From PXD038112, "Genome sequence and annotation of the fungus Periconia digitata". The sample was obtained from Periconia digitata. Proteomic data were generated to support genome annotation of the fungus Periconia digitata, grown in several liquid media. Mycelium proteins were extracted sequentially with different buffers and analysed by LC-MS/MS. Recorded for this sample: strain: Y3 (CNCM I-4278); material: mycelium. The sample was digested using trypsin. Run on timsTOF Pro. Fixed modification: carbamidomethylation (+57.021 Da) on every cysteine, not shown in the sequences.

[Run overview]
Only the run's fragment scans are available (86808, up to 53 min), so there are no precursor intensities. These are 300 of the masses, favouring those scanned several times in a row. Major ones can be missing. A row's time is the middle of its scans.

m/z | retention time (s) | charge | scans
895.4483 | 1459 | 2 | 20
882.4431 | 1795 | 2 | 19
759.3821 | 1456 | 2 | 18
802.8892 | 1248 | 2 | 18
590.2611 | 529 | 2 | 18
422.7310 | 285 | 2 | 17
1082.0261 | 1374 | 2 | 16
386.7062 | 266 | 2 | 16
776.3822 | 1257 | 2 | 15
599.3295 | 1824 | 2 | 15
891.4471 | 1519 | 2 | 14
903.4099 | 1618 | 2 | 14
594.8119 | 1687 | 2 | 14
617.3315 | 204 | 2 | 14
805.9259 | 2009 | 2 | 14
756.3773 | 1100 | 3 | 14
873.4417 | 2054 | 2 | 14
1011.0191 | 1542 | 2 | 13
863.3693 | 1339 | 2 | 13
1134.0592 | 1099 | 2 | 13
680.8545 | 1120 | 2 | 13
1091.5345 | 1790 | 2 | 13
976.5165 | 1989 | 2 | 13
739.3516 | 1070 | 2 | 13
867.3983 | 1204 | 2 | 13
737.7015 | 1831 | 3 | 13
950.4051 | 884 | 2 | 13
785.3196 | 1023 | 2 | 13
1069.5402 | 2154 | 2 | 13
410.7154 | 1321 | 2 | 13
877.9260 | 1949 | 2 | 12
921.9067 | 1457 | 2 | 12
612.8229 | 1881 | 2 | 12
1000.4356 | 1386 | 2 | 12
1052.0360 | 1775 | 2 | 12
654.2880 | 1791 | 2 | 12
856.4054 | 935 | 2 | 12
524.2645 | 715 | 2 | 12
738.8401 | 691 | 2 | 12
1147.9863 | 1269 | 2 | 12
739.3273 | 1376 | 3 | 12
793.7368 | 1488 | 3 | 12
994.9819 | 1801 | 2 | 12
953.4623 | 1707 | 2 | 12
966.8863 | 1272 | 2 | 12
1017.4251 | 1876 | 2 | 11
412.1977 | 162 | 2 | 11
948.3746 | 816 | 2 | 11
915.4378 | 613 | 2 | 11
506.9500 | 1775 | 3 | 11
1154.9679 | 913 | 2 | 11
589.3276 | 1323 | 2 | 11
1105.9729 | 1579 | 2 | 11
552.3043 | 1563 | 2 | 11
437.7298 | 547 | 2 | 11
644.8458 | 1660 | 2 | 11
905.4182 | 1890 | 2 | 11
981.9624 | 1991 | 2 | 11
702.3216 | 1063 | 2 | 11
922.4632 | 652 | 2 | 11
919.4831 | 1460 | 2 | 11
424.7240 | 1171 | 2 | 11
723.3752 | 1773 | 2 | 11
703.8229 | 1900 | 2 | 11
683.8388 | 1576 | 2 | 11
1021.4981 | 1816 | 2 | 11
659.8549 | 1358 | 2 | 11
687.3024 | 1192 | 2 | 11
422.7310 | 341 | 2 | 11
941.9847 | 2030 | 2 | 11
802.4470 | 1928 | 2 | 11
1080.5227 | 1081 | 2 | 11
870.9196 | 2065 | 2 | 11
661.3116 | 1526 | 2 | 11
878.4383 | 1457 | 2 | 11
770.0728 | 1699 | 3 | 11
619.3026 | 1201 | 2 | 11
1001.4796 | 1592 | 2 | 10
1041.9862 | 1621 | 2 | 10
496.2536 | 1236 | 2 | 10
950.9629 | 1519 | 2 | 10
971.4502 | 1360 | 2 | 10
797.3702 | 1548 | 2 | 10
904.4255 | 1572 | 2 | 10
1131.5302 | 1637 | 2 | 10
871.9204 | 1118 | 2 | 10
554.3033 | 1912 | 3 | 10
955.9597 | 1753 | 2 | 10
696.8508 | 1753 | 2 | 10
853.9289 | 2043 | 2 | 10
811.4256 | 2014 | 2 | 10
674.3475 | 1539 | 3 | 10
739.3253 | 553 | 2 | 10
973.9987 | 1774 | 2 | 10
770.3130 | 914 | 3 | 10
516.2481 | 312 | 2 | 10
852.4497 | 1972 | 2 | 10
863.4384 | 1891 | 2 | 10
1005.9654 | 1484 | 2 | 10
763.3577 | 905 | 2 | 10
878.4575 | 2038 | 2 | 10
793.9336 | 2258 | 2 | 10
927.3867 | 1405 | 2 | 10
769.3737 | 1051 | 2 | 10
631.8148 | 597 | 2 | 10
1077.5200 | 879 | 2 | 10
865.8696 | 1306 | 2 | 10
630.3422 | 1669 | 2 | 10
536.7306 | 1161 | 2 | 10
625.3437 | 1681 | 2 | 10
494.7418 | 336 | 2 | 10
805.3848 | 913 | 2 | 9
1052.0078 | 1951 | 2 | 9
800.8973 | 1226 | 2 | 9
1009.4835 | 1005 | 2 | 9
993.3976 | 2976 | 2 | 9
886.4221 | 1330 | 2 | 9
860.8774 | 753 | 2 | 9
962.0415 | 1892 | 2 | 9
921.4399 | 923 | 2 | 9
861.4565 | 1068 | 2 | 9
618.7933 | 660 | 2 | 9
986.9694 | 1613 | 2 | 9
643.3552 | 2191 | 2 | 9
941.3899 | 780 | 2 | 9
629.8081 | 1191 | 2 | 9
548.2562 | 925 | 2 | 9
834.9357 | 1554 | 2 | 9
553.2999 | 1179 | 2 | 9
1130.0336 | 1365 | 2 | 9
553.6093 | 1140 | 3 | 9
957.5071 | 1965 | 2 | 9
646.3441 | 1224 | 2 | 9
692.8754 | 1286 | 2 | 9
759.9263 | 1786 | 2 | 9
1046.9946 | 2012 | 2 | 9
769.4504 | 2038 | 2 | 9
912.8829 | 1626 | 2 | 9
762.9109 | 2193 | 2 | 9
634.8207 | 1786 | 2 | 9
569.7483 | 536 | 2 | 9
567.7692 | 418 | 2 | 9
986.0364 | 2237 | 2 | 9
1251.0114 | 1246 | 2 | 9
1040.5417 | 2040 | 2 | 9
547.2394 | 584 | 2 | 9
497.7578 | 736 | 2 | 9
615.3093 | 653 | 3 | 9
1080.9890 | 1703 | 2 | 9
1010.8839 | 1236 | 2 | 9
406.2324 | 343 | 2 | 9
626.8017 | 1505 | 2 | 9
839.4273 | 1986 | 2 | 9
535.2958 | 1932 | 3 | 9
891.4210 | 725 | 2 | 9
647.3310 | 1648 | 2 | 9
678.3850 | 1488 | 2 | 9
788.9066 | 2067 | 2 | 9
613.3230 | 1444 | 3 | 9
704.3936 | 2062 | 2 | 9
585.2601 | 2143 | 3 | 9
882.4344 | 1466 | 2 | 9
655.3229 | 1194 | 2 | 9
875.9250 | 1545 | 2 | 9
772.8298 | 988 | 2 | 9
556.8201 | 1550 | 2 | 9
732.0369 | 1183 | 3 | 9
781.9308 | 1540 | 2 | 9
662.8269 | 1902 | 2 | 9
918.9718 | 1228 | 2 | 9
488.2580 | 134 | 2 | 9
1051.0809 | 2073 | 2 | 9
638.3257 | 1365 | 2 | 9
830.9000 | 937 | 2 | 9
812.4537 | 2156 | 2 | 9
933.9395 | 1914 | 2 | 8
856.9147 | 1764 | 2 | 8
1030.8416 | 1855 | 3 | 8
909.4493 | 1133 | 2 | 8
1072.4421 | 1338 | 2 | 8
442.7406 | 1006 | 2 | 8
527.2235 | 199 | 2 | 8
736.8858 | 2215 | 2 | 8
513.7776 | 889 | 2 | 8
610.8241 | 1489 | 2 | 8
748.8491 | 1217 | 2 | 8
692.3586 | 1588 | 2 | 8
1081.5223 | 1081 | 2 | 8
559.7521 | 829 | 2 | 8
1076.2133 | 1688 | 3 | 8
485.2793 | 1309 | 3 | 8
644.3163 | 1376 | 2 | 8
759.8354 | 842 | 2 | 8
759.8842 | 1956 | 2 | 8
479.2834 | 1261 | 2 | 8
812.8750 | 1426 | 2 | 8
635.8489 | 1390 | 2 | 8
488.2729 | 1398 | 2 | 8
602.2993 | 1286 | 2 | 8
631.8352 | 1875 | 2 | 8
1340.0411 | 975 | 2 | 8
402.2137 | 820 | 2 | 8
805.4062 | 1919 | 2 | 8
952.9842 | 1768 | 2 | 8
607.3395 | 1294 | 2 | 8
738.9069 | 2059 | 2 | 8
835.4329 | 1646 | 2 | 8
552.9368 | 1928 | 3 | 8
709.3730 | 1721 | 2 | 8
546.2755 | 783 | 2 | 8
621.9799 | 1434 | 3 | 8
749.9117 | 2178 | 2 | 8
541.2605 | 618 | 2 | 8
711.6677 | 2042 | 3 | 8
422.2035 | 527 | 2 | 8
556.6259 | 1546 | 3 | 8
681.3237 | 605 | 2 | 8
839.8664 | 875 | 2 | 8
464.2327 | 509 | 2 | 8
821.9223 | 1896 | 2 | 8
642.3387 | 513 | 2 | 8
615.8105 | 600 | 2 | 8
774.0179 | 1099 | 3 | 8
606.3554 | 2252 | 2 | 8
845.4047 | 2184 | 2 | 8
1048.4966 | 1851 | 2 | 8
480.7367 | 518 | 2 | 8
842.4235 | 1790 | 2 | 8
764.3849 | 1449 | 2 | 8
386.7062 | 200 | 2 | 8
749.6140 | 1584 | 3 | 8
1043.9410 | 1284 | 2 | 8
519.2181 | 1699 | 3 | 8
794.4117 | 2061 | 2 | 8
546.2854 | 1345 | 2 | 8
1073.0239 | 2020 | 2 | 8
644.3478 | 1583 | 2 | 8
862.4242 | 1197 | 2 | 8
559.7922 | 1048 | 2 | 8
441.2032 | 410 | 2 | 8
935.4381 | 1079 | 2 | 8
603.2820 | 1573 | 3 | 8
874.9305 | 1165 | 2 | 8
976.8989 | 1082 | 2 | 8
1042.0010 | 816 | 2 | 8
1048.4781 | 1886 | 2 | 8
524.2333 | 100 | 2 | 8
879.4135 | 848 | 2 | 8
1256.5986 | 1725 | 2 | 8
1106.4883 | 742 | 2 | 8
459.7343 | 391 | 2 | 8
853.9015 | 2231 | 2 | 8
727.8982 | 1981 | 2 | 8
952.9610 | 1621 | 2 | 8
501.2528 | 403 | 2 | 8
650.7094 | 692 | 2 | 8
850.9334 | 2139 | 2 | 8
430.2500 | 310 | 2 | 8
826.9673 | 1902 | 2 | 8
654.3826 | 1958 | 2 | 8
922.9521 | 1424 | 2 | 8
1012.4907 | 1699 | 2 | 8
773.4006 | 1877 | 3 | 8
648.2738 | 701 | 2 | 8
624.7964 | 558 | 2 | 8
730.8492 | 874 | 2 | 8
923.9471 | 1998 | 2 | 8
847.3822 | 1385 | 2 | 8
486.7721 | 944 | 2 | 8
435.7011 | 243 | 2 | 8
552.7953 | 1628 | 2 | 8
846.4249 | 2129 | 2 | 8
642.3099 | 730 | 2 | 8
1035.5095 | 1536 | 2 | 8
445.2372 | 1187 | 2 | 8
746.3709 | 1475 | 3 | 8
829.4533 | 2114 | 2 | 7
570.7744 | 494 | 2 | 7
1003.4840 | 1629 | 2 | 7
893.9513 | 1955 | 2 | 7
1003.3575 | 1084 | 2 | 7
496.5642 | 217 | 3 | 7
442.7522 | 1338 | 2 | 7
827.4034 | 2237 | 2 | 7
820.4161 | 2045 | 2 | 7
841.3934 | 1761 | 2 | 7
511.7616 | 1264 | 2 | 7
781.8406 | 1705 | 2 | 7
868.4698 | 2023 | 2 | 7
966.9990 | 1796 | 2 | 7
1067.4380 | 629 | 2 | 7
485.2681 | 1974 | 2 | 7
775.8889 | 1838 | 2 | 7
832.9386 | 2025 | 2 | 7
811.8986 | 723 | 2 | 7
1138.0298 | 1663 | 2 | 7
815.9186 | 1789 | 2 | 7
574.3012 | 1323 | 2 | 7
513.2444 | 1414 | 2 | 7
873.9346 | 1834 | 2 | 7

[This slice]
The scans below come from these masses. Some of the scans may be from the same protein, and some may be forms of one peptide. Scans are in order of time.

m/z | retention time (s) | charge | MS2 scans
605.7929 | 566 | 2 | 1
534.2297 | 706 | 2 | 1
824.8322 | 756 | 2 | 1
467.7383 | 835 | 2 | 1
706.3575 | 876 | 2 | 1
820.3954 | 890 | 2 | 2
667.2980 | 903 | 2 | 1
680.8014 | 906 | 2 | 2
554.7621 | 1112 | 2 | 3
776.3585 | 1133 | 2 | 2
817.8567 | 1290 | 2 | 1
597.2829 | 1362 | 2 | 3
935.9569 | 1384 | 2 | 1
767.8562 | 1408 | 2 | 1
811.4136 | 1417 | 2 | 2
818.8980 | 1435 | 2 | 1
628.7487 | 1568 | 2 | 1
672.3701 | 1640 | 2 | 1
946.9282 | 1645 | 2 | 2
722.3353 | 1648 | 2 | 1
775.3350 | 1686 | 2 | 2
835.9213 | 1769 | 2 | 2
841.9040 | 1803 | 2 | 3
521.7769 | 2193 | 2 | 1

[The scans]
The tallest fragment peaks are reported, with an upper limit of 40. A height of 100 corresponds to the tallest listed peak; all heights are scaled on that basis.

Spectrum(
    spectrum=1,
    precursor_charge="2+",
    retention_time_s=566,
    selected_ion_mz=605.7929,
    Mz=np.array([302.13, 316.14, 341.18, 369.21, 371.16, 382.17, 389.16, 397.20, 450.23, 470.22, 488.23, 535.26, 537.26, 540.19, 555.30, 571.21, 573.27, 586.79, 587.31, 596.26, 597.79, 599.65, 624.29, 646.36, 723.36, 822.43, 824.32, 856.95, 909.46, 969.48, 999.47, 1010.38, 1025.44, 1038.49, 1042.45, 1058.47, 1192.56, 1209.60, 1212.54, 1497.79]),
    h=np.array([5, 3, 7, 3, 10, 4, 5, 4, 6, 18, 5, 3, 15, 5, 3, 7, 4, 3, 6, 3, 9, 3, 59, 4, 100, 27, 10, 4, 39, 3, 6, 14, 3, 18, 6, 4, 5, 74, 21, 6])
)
Ranked matches:
  TAESVVSSSSTR (prob. 99%)
Peak identities:
302.13 b3
371.16 b4-H2O
389.16 b4
450.23 y4
470.22 b5-H2O
488.23 b5
537.26 y5
587.31 b6
624.29 y6
723.36 y7
822.43 y8
909.46 y9
1038.49 y10

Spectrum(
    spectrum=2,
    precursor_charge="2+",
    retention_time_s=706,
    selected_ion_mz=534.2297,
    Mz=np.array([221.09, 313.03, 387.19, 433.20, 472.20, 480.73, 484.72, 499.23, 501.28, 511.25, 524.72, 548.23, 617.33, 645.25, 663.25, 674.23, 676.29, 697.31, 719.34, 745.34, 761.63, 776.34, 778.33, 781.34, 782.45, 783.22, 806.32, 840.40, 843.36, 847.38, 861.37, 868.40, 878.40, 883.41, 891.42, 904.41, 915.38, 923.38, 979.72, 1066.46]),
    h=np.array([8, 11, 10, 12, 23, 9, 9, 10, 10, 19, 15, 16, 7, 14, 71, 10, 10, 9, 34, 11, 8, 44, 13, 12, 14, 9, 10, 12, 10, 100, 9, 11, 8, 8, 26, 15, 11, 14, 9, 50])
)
Ranked matches:
  GYALDDGDNK (prob. 95%)
Peak identities:
221.09 b2
433.20 y4
548.23 y5
645.25 y6-H2O
663.25 y6
776.34 y7
847.38 y8

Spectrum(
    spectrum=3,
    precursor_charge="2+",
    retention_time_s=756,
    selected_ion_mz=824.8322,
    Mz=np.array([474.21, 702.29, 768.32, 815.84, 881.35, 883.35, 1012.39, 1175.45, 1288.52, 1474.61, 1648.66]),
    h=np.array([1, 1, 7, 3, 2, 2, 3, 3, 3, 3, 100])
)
Ranked matches:
  SSADLYEDPHDEDR (prob. 99%)
Peak identities:
474.21 b5
702.29 y11(2+)
768.32 y6
815.84 precursor-H2O(2+)
881.35 b8
883.35 y7
1012.39 y8
1175.45 y9
1288.52 y10
1474.61 y12
1648.66 precursor

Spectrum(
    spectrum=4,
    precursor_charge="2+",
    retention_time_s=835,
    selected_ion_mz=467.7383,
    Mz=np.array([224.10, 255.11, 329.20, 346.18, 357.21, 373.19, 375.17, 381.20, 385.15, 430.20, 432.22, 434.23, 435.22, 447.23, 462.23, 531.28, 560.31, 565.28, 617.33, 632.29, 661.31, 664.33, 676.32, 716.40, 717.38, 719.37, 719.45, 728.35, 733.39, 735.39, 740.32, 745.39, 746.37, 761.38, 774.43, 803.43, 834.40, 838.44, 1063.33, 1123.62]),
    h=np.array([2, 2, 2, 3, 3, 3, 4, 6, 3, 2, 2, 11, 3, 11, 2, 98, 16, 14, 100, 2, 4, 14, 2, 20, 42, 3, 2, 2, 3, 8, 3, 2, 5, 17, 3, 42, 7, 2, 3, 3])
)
Ranked matches:
  MSVGITGNR (prob. 99%)
Peak identities:
346.18 y3
375.17 b4
430.20 y4-NH3
447.23 y4
560.31 y5
617.33 y6
716.40 y7
803.43 y8

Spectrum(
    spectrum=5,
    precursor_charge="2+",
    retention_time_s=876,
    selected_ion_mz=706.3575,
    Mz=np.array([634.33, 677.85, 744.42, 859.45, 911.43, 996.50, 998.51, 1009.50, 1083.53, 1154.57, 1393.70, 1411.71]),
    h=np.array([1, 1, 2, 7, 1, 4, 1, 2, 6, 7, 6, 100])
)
Ranked matches:
  GSIASHDEIVVER (prob. 99%)
Peak identities:
634.33 y11(2+)
744.42 y6
859.45 y7
996.50 y8
1083.53 y9
1154.57 y10
1411.71 precursor

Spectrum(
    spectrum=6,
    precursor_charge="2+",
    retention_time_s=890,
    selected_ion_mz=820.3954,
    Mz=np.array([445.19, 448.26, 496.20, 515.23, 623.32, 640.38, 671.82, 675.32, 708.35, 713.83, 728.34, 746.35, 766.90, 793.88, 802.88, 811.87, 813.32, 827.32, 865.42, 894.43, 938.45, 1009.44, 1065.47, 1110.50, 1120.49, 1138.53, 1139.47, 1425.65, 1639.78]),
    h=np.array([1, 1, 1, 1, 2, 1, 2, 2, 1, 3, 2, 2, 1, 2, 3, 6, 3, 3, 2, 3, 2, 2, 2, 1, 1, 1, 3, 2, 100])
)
Ranked matches:
  TLSTVEDPSSHDVPR (prob. 90%)
Peak identities:
623.32 y5
728.34 b7-H2O
746.35 b7
894.43 y8
1120.49 y10-H2O
1138.53 y10
1425.65 y13
1639.78 precursor

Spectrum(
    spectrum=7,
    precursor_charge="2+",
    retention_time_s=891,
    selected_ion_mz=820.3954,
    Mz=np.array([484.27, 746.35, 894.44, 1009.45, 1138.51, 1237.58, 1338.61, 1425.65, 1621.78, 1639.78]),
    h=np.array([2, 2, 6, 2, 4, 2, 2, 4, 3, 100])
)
The same precursor as scan 6 and at about the same time. Recurring here: scan 6's b7, y8, y10 and y13.
Ranked matches:
  TLSTVEDPSSHDVPR (prob. 90%)
Peak identities:
484.27 b5-H2O
746.35 b7
894.44 y8
1138.51 y10
1338.61 y12
1425.65 y13
1639.78 precursor

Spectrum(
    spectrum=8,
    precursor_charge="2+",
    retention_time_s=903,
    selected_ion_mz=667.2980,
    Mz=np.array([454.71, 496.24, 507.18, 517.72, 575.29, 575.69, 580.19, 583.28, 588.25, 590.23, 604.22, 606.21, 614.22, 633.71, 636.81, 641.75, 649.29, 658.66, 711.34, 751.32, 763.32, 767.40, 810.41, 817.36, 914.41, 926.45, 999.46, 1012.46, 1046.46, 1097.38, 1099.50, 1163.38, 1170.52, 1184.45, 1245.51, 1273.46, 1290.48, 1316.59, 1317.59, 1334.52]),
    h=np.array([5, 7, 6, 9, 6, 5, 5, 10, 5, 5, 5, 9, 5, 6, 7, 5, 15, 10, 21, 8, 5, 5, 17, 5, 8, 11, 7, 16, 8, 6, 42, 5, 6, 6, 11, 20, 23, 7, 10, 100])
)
Ranked matches:
  YASSDVQSSFSR (prob. 99%)
Peak identities:
454.71 y8-NH3(2+)
496.24 y4
583.28 y5
711.34 y6
751.32 b7
810.41 y7
1012.46 y9
1099.50 y10
1170.52 y11

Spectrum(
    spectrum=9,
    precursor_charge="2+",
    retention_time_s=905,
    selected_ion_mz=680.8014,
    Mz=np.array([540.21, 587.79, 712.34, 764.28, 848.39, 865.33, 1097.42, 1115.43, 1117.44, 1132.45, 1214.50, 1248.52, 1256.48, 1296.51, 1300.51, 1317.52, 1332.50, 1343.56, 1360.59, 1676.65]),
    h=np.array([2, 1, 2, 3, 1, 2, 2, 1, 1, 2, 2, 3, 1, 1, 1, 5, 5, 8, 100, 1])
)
Ranked matches:
  RDDFDDTYSVK (prob. 90%)
Peak identities:
712.34 y6
764.28 b6
865.33 b7
1097.42 b9-H2O
1115.43 b9
1214.50 b10

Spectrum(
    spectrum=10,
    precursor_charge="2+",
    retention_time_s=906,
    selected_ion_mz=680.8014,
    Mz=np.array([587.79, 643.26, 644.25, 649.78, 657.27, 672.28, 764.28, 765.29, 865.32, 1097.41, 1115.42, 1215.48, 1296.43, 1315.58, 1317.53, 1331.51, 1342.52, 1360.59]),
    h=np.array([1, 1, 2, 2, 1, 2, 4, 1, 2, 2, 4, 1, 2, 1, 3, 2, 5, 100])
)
Same precursor as scan 9 and at about the same time. Shared peaks include scan 9's b6, b7 and b9.
Ranked matches:
  RDDFDDTYSVK (prob. 90%)
Peak identities:
764.28 b6
865.32 b7
1097.41 b9-H2O
1115.42 b9

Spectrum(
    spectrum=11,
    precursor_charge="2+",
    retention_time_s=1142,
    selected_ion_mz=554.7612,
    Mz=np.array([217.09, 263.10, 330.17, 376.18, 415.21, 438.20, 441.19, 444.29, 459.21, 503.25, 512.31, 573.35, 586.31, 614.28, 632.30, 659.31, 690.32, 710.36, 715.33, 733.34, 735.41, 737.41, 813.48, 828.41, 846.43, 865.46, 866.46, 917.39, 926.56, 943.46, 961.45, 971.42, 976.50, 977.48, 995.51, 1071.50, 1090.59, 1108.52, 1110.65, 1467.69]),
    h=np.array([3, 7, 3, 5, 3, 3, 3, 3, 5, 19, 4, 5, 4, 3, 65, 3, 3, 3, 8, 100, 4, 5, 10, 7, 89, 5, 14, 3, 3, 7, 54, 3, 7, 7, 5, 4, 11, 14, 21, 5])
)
Ranked matches:
  FDLTEEQAR (prob. 99%)
Peak identities:
263.10 b2
376.18 b3
415.21 y7-NH3(2+)
459.21 b4-H2O
503.25 y4
614.28 y5-H2O
632.30 y5
715.33 y6-H2O
733.34 y6
828.41 y7-H2O
846.43 y7
917.39 b8-NH3
961.45 y8
1108.52 precursor

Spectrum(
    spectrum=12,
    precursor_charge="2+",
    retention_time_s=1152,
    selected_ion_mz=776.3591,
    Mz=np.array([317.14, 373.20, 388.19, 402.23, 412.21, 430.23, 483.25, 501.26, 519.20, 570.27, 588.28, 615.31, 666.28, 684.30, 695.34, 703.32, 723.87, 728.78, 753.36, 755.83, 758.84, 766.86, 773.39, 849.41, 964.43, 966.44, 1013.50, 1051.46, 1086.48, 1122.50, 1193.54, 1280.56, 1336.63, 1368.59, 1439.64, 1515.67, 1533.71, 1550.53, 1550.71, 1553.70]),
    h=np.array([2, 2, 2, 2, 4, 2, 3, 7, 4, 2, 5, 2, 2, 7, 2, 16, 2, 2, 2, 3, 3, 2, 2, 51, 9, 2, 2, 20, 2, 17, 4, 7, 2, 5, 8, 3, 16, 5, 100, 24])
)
Ranked matches:
  IASSAASDPGDLYER (prob. 99%)
Peak identities:
317.14 internal ASSA
412.21 b5-H2O
430.23 b5
483.25 b6-H2O
501.26 b6
684.30 y13(2+)
695.34 y5
703.32 b8
849.41 y7
964.43 y8
1051.46 y9
1122.50 y10
1193.54 y11
1280.56 y12

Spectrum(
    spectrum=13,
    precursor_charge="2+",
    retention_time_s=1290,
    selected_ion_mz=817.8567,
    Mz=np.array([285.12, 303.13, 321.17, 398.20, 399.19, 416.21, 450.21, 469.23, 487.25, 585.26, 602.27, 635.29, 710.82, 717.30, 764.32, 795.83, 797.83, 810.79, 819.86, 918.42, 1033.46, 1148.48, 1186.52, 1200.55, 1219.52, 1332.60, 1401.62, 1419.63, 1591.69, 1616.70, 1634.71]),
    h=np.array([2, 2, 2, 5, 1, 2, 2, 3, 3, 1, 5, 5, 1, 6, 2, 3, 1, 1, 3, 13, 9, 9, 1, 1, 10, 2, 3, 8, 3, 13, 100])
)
Ranked matches:
  SQSIADDPWGQESSK (prob. 99%)
Peak identities:
285.12 b3-H2O
303.13 b3
321.17 y3
398.20 b4-H2O
399.19 b4-NH3
416.21 b4
450.21 y4
469.23 b5-H2O
487.25 b5
602.27 b6
635.29 y6
717.30 b7
918.42 y8
1033.46 y9
1148.48 y10
1219.52 y11
1332.60 y12
1401.62 y13-H2O
1419.63 y13
1634.71 precursor

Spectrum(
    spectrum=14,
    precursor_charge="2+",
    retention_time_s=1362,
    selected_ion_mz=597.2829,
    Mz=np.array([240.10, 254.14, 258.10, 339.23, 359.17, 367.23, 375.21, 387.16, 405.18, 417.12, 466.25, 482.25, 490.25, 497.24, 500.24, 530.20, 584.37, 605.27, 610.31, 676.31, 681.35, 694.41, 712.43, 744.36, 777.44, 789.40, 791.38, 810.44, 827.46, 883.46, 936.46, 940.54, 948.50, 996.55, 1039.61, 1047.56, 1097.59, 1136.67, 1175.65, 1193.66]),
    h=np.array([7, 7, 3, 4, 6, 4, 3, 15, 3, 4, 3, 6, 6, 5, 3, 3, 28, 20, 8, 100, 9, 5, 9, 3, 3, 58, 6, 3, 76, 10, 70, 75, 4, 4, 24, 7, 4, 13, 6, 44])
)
Ranked matches:
  EQFIADDDIK (prob. 99%)
Peak identities:
240.10 b2-H2O
387.16 b3-H2O
405.18 b3
490.25 y4
500.24 b4-H2O
605.27 y5
676.31 y6
789.40 y7
936.46 y8

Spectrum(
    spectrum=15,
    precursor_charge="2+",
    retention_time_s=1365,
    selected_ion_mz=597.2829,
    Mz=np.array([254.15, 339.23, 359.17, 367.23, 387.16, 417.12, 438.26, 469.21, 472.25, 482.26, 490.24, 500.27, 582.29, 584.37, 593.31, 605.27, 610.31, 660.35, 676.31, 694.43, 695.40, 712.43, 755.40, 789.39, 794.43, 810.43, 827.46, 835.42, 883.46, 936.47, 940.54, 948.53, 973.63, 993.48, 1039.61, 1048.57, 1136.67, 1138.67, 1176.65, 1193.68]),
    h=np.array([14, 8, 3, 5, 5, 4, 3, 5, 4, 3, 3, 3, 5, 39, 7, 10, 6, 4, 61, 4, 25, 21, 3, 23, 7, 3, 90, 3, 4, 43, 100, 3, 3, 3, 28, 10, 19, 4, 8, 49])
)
The same precursor as scan 14 and at about the same time. Shared peaks include that scan's y4, y5, y6, y7 and y8.
Ranked matches:
  EQFIADDDIK (prob. 99%)
Peak identities:
387.16 b3-H2O
417.12 internal ADDD
472.25 y4-H2O
490.24 y4
605.27 y5
676.31 y6
789.39 y7
936.47 y8

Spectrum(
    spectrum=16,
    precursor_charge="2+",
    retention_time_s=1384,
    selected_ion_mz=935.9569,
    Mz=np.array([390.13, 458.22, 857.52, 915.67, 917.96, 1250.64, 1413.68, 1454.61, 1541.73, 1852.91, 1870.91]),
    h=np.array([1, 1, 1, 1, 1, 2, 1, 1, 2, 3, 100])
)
Ranked matches:
  SELQYDDYVGTTVKPR (prob. 90%)
Peak identities:
458.22 b4
857.52 y8
1250.64 y11
1413.68 y12
1454.61 b13-NH3
1541.73 y13
1870.91 precursor

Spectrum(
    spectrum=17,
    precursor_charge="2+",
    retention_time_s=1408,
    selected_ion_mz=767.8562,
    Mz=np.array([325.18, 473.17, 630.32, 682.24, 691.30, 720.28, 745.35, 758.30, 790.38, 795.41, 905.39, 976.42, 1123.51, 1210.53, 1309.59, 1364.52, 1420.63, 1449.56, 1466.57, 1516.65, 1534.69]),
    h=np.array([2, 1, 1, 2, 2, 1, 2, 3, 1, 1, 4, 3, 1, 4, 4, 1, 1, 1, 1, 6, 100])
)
Ranked matches:
  PQVSFADVDNDTAR (prob. 90%)
Peak identities:
630.32 b6
691.30 y6
745.35 b7
790.38 y7
905.39 y8
976.42 y9
1123.51 y10
1210.53 y11
1309.59 y12
1420.63 y13-NH3

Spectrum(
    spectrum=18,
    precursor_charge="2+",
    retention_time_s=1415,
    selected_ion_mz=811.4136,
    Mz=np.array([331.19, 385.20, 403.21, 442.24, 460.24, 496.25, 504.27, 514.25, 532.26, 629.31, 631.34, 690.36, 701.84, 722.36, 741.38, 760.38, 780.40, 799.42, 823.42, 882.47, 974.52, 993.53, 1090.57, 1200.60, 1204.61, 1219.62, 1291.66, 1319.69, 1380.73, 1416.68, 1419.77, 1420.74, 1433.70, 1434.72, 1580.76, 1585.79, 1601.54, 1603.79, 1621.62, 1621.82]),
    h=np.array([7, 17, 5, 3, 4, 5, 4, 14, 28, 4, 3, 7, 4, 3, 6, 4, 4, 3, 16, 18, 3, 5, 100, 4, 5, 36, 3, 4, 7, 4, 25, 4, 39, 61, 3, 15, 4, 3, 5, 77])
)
Ranked matches:
  TTTVEPAVTYVEPSK (prob. 99%)
Peak identities:
385.20 b4-H2O
403.21 b4
460.24 y4
504.27 a5
514.25 b5-H2O
532.26 b5
629.31 b6
701.84 y13-NH3(2+)
722.36 y6
799.42 b8
823.42 y7
882.47 b9-H2O
993.53 y9
1090.57 y10
1219.62 y11
1291.66 b12
1621.82 precursor

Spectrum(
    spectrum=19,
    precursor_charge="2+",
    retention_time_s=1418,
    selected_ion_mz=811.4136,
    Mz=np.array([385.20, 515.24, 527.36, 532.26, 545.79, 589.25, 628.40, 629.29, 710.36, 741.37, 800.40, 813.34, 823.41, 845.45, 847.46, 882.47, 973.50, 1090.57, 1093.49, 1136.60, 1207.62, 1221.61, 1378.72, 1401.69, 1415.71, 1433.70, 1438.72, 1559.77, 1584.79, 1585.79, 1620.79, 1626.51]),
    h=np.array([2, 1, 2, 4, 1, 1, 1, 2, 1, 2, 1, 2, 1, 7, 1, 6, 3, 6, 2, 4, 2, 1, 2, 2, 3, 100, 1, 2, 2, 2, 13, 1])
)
The same precursor as scan 18 and at about the same time. Recurring here: scan 18's b5, y7 and y10.
Ranked matches:
  TTTVEPAVTYVEPSK (prob. 60%)
Peak identities:
385.20 b4-H2O
532.26 b5
545.79 y10(2+)
710.36 y13(2+)
823.41 y7
1090.57 y10

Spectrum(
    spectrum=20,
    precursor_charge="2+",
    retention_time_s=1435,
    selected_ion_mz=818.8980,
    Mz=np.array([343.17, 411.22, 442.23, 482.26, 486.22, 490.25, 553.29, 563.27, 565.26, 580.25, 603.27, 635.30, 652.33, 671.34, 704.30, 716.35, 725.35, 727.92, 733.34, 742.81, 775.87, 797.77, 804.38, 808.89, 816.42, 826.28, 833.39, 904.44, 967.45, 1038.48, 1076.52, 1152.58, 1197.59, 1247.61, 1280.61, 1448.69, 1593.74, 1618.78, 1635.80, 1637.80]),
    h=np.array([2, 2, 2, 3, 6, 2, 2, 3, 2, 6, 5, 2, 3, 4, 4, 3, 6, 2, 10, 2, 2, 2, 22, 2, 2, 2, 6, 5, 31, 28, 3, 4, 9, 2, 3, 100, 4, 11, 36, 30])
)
Ranked matches:
  STPAEIAYANEVDTR (prob. 90%)
Peak identities:
411.22 internal PAEI
482.26 internal PAEIA
486.22 b5
490.25 y4
652.33 b7-H2O
733.34 y6
804.38 y7
833.39 b8
904.44 b9
967.45 y8
1038.48 y9
1280.61 y11
1448.69 y13

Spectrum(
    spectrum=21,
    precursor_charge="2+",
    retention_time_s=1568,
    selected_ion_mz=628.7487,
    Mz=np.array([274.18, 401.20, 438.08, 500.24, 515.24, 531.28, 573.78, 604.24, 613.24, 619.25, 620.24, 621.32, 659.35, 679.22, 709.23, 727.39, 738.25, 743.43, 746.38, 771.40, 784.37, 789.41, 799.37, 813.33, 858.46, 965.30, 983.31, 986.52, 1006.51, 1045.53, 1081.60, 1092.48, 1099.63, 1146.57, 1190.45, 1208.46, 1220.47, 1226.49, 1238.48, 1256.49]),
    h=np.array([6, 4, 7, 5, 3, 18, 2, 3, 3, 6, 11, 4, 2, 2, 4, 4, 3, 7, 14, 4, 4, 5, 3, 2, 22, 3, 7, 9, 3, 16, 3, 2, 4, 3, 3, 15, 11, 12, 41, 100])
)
Ranked matches: no reliable match

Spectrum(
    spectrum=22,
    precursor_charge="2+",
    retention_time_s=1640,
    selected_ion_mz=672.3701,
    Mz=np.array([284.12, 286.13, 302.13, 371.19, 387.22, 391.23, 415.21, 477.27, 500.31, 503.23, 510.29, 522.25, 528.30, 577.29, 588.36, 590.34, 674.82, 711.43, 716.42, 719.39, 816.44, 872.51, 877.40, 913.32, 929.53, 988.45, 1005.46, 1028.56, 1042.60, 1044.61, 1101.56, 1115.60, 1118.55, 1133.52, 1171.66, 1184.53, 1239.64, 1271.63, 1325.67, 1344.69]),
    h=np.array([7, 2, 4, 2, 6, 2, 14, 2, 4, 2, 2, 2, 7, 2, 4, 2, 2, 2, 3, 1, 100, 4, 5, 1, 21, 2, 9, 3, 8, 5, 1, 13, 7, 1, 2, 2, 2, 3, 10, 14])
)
Ranked matches:
  ATEIIPEIQTTK (prob. 99%)
Peak identities:
284.12 b3-H2O
302.13 b3
371.19 internal EIQ
387.22 a4
415.21 b4
477.27 y4
500.31 a5
510.29 b5-H2O
528.30 b5
590.34 y5
719.39 y6
816.44 y7
929.53 y8
1042.60 y9
1171.66 y10

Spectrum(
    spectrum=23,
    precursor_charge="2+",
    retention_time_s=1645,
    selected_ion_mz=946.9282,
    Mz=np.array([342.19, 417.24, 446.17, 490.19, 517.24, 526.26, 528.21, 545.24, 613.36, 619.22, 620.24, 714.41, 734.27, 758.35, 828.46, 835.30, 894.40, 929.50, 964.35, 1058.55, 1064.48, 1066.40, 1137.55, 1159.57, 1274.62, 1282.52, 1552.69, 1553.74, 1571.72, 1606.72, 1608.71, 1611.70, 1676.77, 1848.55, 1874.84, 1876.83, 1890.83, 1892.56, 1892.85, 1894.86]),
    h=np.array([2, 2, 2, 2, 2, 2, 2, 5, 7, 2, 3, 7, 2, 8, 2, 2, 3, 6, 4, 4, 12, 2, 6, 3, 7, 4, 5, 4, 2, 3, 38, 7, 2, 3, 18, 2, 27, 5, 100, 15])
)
Ranked matches:
  TDSWEDTETNTPVLER (prob. 99%)
Peak identities:
417.24 y3
490.19 b4
613.36 y5
714.41 y6
734.27 b6
828.46 y7
835.30 b7
929.50 y8
964.35 b8
1058.55 y9
1159.57 y10
1274.62 y11
1571.72 y13-H2O
1676.77 y14
1892.85 precursor

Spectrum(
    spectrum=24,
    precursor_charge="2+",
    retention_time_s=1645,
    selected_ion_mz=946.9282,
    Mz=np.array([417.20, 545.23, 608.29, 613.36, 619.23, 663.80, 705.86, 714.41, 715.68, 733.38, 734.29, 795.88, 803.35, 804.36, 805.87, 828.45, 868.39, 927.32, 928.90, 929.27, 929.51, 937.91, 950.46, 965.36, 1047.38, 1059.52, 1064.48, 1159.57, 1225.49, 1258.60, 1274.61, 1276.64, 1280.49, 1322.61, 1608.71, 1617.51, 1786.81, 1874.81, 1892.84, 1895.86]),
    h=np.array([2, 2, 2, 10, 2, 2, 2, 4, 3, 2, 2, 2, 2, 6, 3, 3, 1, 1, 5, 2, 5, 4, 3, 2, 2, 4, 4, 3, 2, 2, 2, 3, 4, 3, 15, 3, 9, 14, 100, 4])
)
Same precursor as scan 23 and at about the same time. Recurring here: scan 23's y5, y6, y7, y8 and y11.
Ranked matches:
  TDSWEDTETNTPVLER (prob. 90%)
Peak identities:
613.36 y5
619.23 b5
714.41 y6
828.45 y7
929.51 y8
1047.38 b9-H2O
1274.61 y11
1280.49 b11
1892.84 precursor

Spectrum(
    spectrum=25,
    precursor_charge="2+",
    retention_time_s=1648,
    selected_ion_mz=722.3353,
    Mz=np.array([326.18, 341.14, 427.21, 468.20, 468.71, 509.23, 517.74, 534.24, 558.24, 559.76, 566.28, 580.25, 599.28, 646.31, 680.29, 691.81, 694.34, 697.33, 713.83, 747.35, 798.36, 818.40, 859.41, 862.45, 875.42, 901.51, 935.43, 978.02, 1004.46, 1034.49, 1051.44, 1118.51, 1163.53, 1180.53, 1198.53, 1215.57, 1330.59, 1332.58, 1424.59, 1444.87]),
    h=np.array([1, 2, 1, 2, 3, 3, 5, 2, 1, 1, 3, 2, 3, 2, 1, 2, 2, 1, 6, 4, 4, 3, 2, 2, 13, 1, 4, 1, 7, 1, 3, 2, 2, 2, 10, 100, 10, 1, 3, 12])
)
Ranked matches:
  IDPNEGATDLHVY (prob. 99%)
Peak identities:
559.76 y10(2+)
599.28 y11-H2O(2+)
646.31 y5
680.29 b7-NH3
713.83 precursor-NH3(2+)
798.36 b8
818.40 y7
875.42 y8
1004.46 y9
1118.51 y10
1163.53 b11
1198.53 y11-NH3
1215.57 y11
1330.59 y12

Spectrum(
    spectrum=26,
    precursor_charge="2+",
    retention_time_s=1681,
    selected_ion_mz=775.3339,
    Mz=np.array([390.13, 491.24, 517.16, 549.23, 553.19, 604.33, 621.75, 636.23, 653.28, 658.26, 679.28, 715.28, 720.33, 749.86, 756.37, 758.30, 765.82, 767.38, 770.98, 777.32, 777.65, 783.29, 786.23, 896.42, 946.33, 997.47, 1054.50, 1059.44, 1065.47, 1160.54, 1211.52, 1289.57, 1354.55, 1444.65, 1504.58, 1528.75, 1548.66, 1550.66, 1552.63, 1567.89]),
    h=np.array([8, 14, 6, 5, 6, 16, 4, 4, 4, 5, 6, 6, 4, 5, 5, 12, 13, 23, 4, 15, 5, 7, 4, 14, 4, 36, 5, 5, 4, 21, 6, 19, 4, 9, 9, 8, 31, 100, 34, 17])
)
Ranked matches:
  MEEYTEYIGVCR (prob. 99%)
Peak identities:
390.13 b3
491.24 y4
553.19 b4
604.33 y5
636.23 b5-H2O
767.38 y6
783.29 b6
896.42 y7
946.33 b7
997.47 y8
1059.44 b8
1160.54 y9
1289.57 y10

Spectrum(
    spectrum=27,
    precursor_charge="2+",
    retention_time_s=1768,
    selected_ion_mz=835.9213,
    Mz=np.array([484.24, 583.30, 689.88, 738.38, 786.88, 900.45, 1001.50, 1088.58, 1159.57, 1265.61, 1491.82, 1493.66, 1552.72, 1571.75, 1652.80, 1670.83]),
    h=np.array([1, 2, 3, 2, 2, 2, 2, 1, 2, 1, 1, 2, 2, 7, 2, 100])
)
Ranked matches:
  VPESVASTYATFATAR (prob. 90%)
Peak identities:
583.30 b6
900.45 y8
1001.50 y9
1159.57 y11
1571.75 y15
1670.83 precursor

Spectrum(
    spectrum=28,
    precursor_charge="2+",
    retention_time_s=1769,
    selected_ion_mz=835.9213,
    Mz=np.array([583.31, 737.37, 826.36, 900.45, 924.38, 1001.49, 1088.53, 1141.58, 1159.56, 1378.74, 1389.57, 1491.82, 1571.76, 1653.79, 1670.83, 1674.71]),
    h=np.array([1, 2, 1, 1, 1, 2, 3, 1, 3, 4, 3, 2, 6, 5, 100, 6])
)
Same precursor as scan 27 and at about the same time. Recurring here: scan 27's b6, y8, y9, y11 and y15.
Ranked matches:
  VPESVASTYATFATAR (prob. 90%)
Peak identities:
583.31 b6
900.45 y8
1001.49 y9
1088.53 y10
1141.58 y11-H2O
1159.56 y11
1571.76 y15
1670.83 precursor

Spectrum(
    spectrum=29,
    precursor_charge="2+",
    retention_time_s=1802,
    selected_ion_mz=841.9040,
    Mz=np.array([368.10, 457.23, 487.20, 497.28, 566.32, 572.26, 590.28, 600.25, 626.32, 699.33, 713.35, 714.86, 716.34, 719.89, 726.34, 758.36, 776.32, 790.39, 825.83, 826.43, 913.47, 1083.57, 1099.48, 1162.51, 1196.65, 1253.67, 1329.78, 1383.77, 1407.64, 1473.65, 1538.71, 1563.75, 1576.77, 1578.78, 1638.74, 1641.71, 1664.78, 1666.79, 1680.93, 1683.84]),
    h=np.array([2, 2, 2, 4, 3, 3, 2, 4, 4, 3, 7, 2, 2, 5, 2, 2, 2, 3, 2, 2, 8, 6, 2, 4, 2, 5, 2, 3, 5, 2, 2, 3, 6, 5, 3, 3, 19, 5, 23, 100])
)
Ranked matches:
  DEGQGLGLSLSEPQPR (prob. 90%)
Peak identities:
457.23 y8(2+)
497.28 y4
572.26 a6
600.25 b6
626.32 y5
713.35 y6
719.89 y14(2+)
826.43 y7
913.47 y8
1083.57 y10
1196.65 y11
1253.67 y12

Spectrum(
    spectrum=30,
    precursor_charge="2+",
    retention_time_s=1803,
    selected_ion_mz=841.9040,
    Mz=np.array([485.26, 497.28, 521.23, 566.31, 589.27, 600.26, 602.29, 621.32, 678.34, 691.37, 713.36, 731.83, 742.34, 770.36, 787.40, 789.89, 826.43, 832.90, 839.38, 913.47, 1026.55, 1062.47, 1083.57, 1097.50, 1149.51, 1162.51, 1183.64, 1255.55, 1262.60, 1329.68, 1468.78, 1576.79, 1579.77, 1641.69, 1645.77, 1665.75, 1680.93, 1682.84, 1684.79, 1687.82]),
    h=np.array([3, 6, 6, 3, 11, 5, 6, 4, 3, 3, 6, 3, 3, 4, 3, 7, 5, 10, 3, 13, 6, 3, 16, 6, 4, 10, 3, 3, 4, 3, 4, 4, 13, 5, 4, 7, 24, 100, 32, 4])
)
The same precursor as scan 29 and at about the same time. Recurring here: scan 29's b6, y4, y6, y7, y8 and y10.
Ranked matches:
  DEGQGLGLSLSEPQPR (prob. 90%)
Peak identities:
497.28 y4
600.26 b6
691.37 y13(2+)
713.36 y6
770.36 b8
826.43 y7
832.90 precursor-H2O(2+)
839.38 b9-H2O
913.47 y8
1026.55 y9
1083.57 y10
Apparently also in the isolation window: YTGVLSGTSLDPGEMR, charge 2, m/z 841.90; its peaks: y5 589.27, b6 621.32, b7 678.34, y11 1149.51

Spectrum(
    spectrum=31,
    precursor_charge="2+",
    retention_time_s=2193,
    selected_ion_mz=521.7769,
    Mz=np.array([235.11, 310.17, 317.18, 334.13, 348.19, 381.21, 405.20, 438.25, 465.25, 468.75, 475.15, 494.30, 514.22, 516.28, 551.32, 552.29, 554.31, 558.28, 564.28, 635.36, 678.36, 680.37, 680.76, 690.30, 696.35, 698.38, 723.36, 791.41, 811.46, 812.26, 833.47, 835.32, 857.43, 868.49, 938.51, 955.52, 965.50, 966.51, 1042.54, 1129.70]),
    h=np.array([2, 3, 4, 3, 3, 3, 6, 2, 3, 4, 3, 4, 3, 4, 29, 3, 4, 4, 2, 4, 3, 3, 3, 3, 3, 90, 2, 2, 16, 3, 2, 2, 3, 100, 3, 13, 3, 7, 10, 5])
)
Ranked matches:
  SSGLFGLFSK (prob. 99%)
Peak identities:
348.19 internal LFS
381.21 y3
465.25 internal FGLF
494.30 y4
551.32 y5
680.37 y6-H2O
698.38 y6
791.41 b8-H2O
811.46 y7
868.49 y8
955.52 y9

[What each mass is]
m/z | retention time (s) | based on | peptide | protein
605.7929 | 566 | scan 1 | TAESVVSSSSTR | Involucrin repeat protein (A0A9W4XNM9)
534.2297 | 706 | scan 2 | GYALDDGDNK | Involucrin repeat protein (A0A9W4XNM9)
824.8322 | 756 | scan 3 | SSADLYEDPHDEDR | Involucrin repeat protein (A0A9W4XNM9)
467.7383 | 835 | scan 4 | MSVGITGNR | Involucrin repeat protein (A0A9W4XNM9)
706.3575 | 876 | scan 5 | GSIASHDEIVVER | Involucrin repeat protein (A0A9W4XNM9)
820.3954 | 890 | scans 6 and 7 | TLSTVEDPSSHDVPR | Involucrin repeat protein (A0A9W4XNM9)
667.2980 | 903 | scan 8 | YASSDVQSSFSR | Involucrin repeat protein (A0A9W4XNM9)
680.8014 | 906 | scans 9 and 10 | RDDFDDTYSVK | Involucrin repeat protein (A0A9W4XNM9)
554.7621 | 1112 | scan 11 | FDLTEEQAR | Involucrin repeat protein (A0A9W4XNM9)
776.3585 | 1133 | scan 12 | IASSAASDPGDLYER | Involucrin repeat protein (A0A9W4XNM9)
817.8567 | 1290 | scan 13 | SQSIADDPWGQESSK | Involucrin repeat protein (A0A9W4XNM9)
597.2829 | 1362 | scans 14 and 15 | EQFIADDDIK | Involucrin repeat protein (A0A9W4XNM9)
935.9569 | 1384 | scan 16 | SELQYDDYVGTTVKPR | Involucrin repeat protein (A0A9W4XNM9)
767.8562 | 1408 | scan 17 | PQVSFADVDNDTAR | -
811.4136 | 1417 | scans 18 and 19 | TTTVEPAVTYVEPSK | Involucrin repeat protein (A0A9W4XNM9)
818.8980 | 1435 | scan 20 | STPAEIAYANEVDTR | Involucrin repeat protein (A0A9W4XNM9)
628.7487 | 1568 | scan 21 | not assigned | -
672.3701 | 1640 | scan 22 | ATEIIPEIQTTK | Involucrin repeat protein (A0A9W4XNM9)
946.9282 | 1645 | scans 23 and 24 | TDSWEDTETNTPVLER | Involucrin repeat protein (A0A9W4XNM9)
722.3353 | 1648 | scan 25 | IDPNEGATDLHVY | Involucrin repeat protein (A0A9W4XNM9)
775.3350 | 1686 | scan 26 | MEEYTEYIGVCR | Involucrin repeat protein (A0A9W4XNM9)
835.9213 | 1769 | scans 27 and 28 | VPESVASTYATFATAR | Involucrin repeat protein (A0A9W4XNM9)
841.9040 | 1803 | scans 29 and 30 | DEGQGLGLSLSEPQPR | Involucrin repeat protein (A0A9W4XNM9)
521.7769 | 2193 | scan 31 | SSGLFGLFSK | Involucrin repeat protein (A0A9W4XNM9)

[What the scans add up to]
- Scans 1, 2, 3, 4, 5, 6, 7, 8, 9, 10, 11, 12, 13, 14, 15, 16, 18, 20, 22, 23, 24, 25, 26, 27, 28, 29, 30 and 31: 22 peptides of Involucrin repeat protein (PDIGIT_LOCUS8167, A0A9W4XNM9). These scans cover residues 36-47, 70-85, 93-106, 521-532, 641-651, 695-703, 1174-1182, 1418-1432, 1501-1513, 1626-1635, 1637-1649, 1737-1748, 1876-1890, 1939-1965, 2000-2015, 2134-2149, 2263-2272, 2320-2334, 2374-2383 and 2776-2806 of its 3059 residues. Scan 19 may belong here too.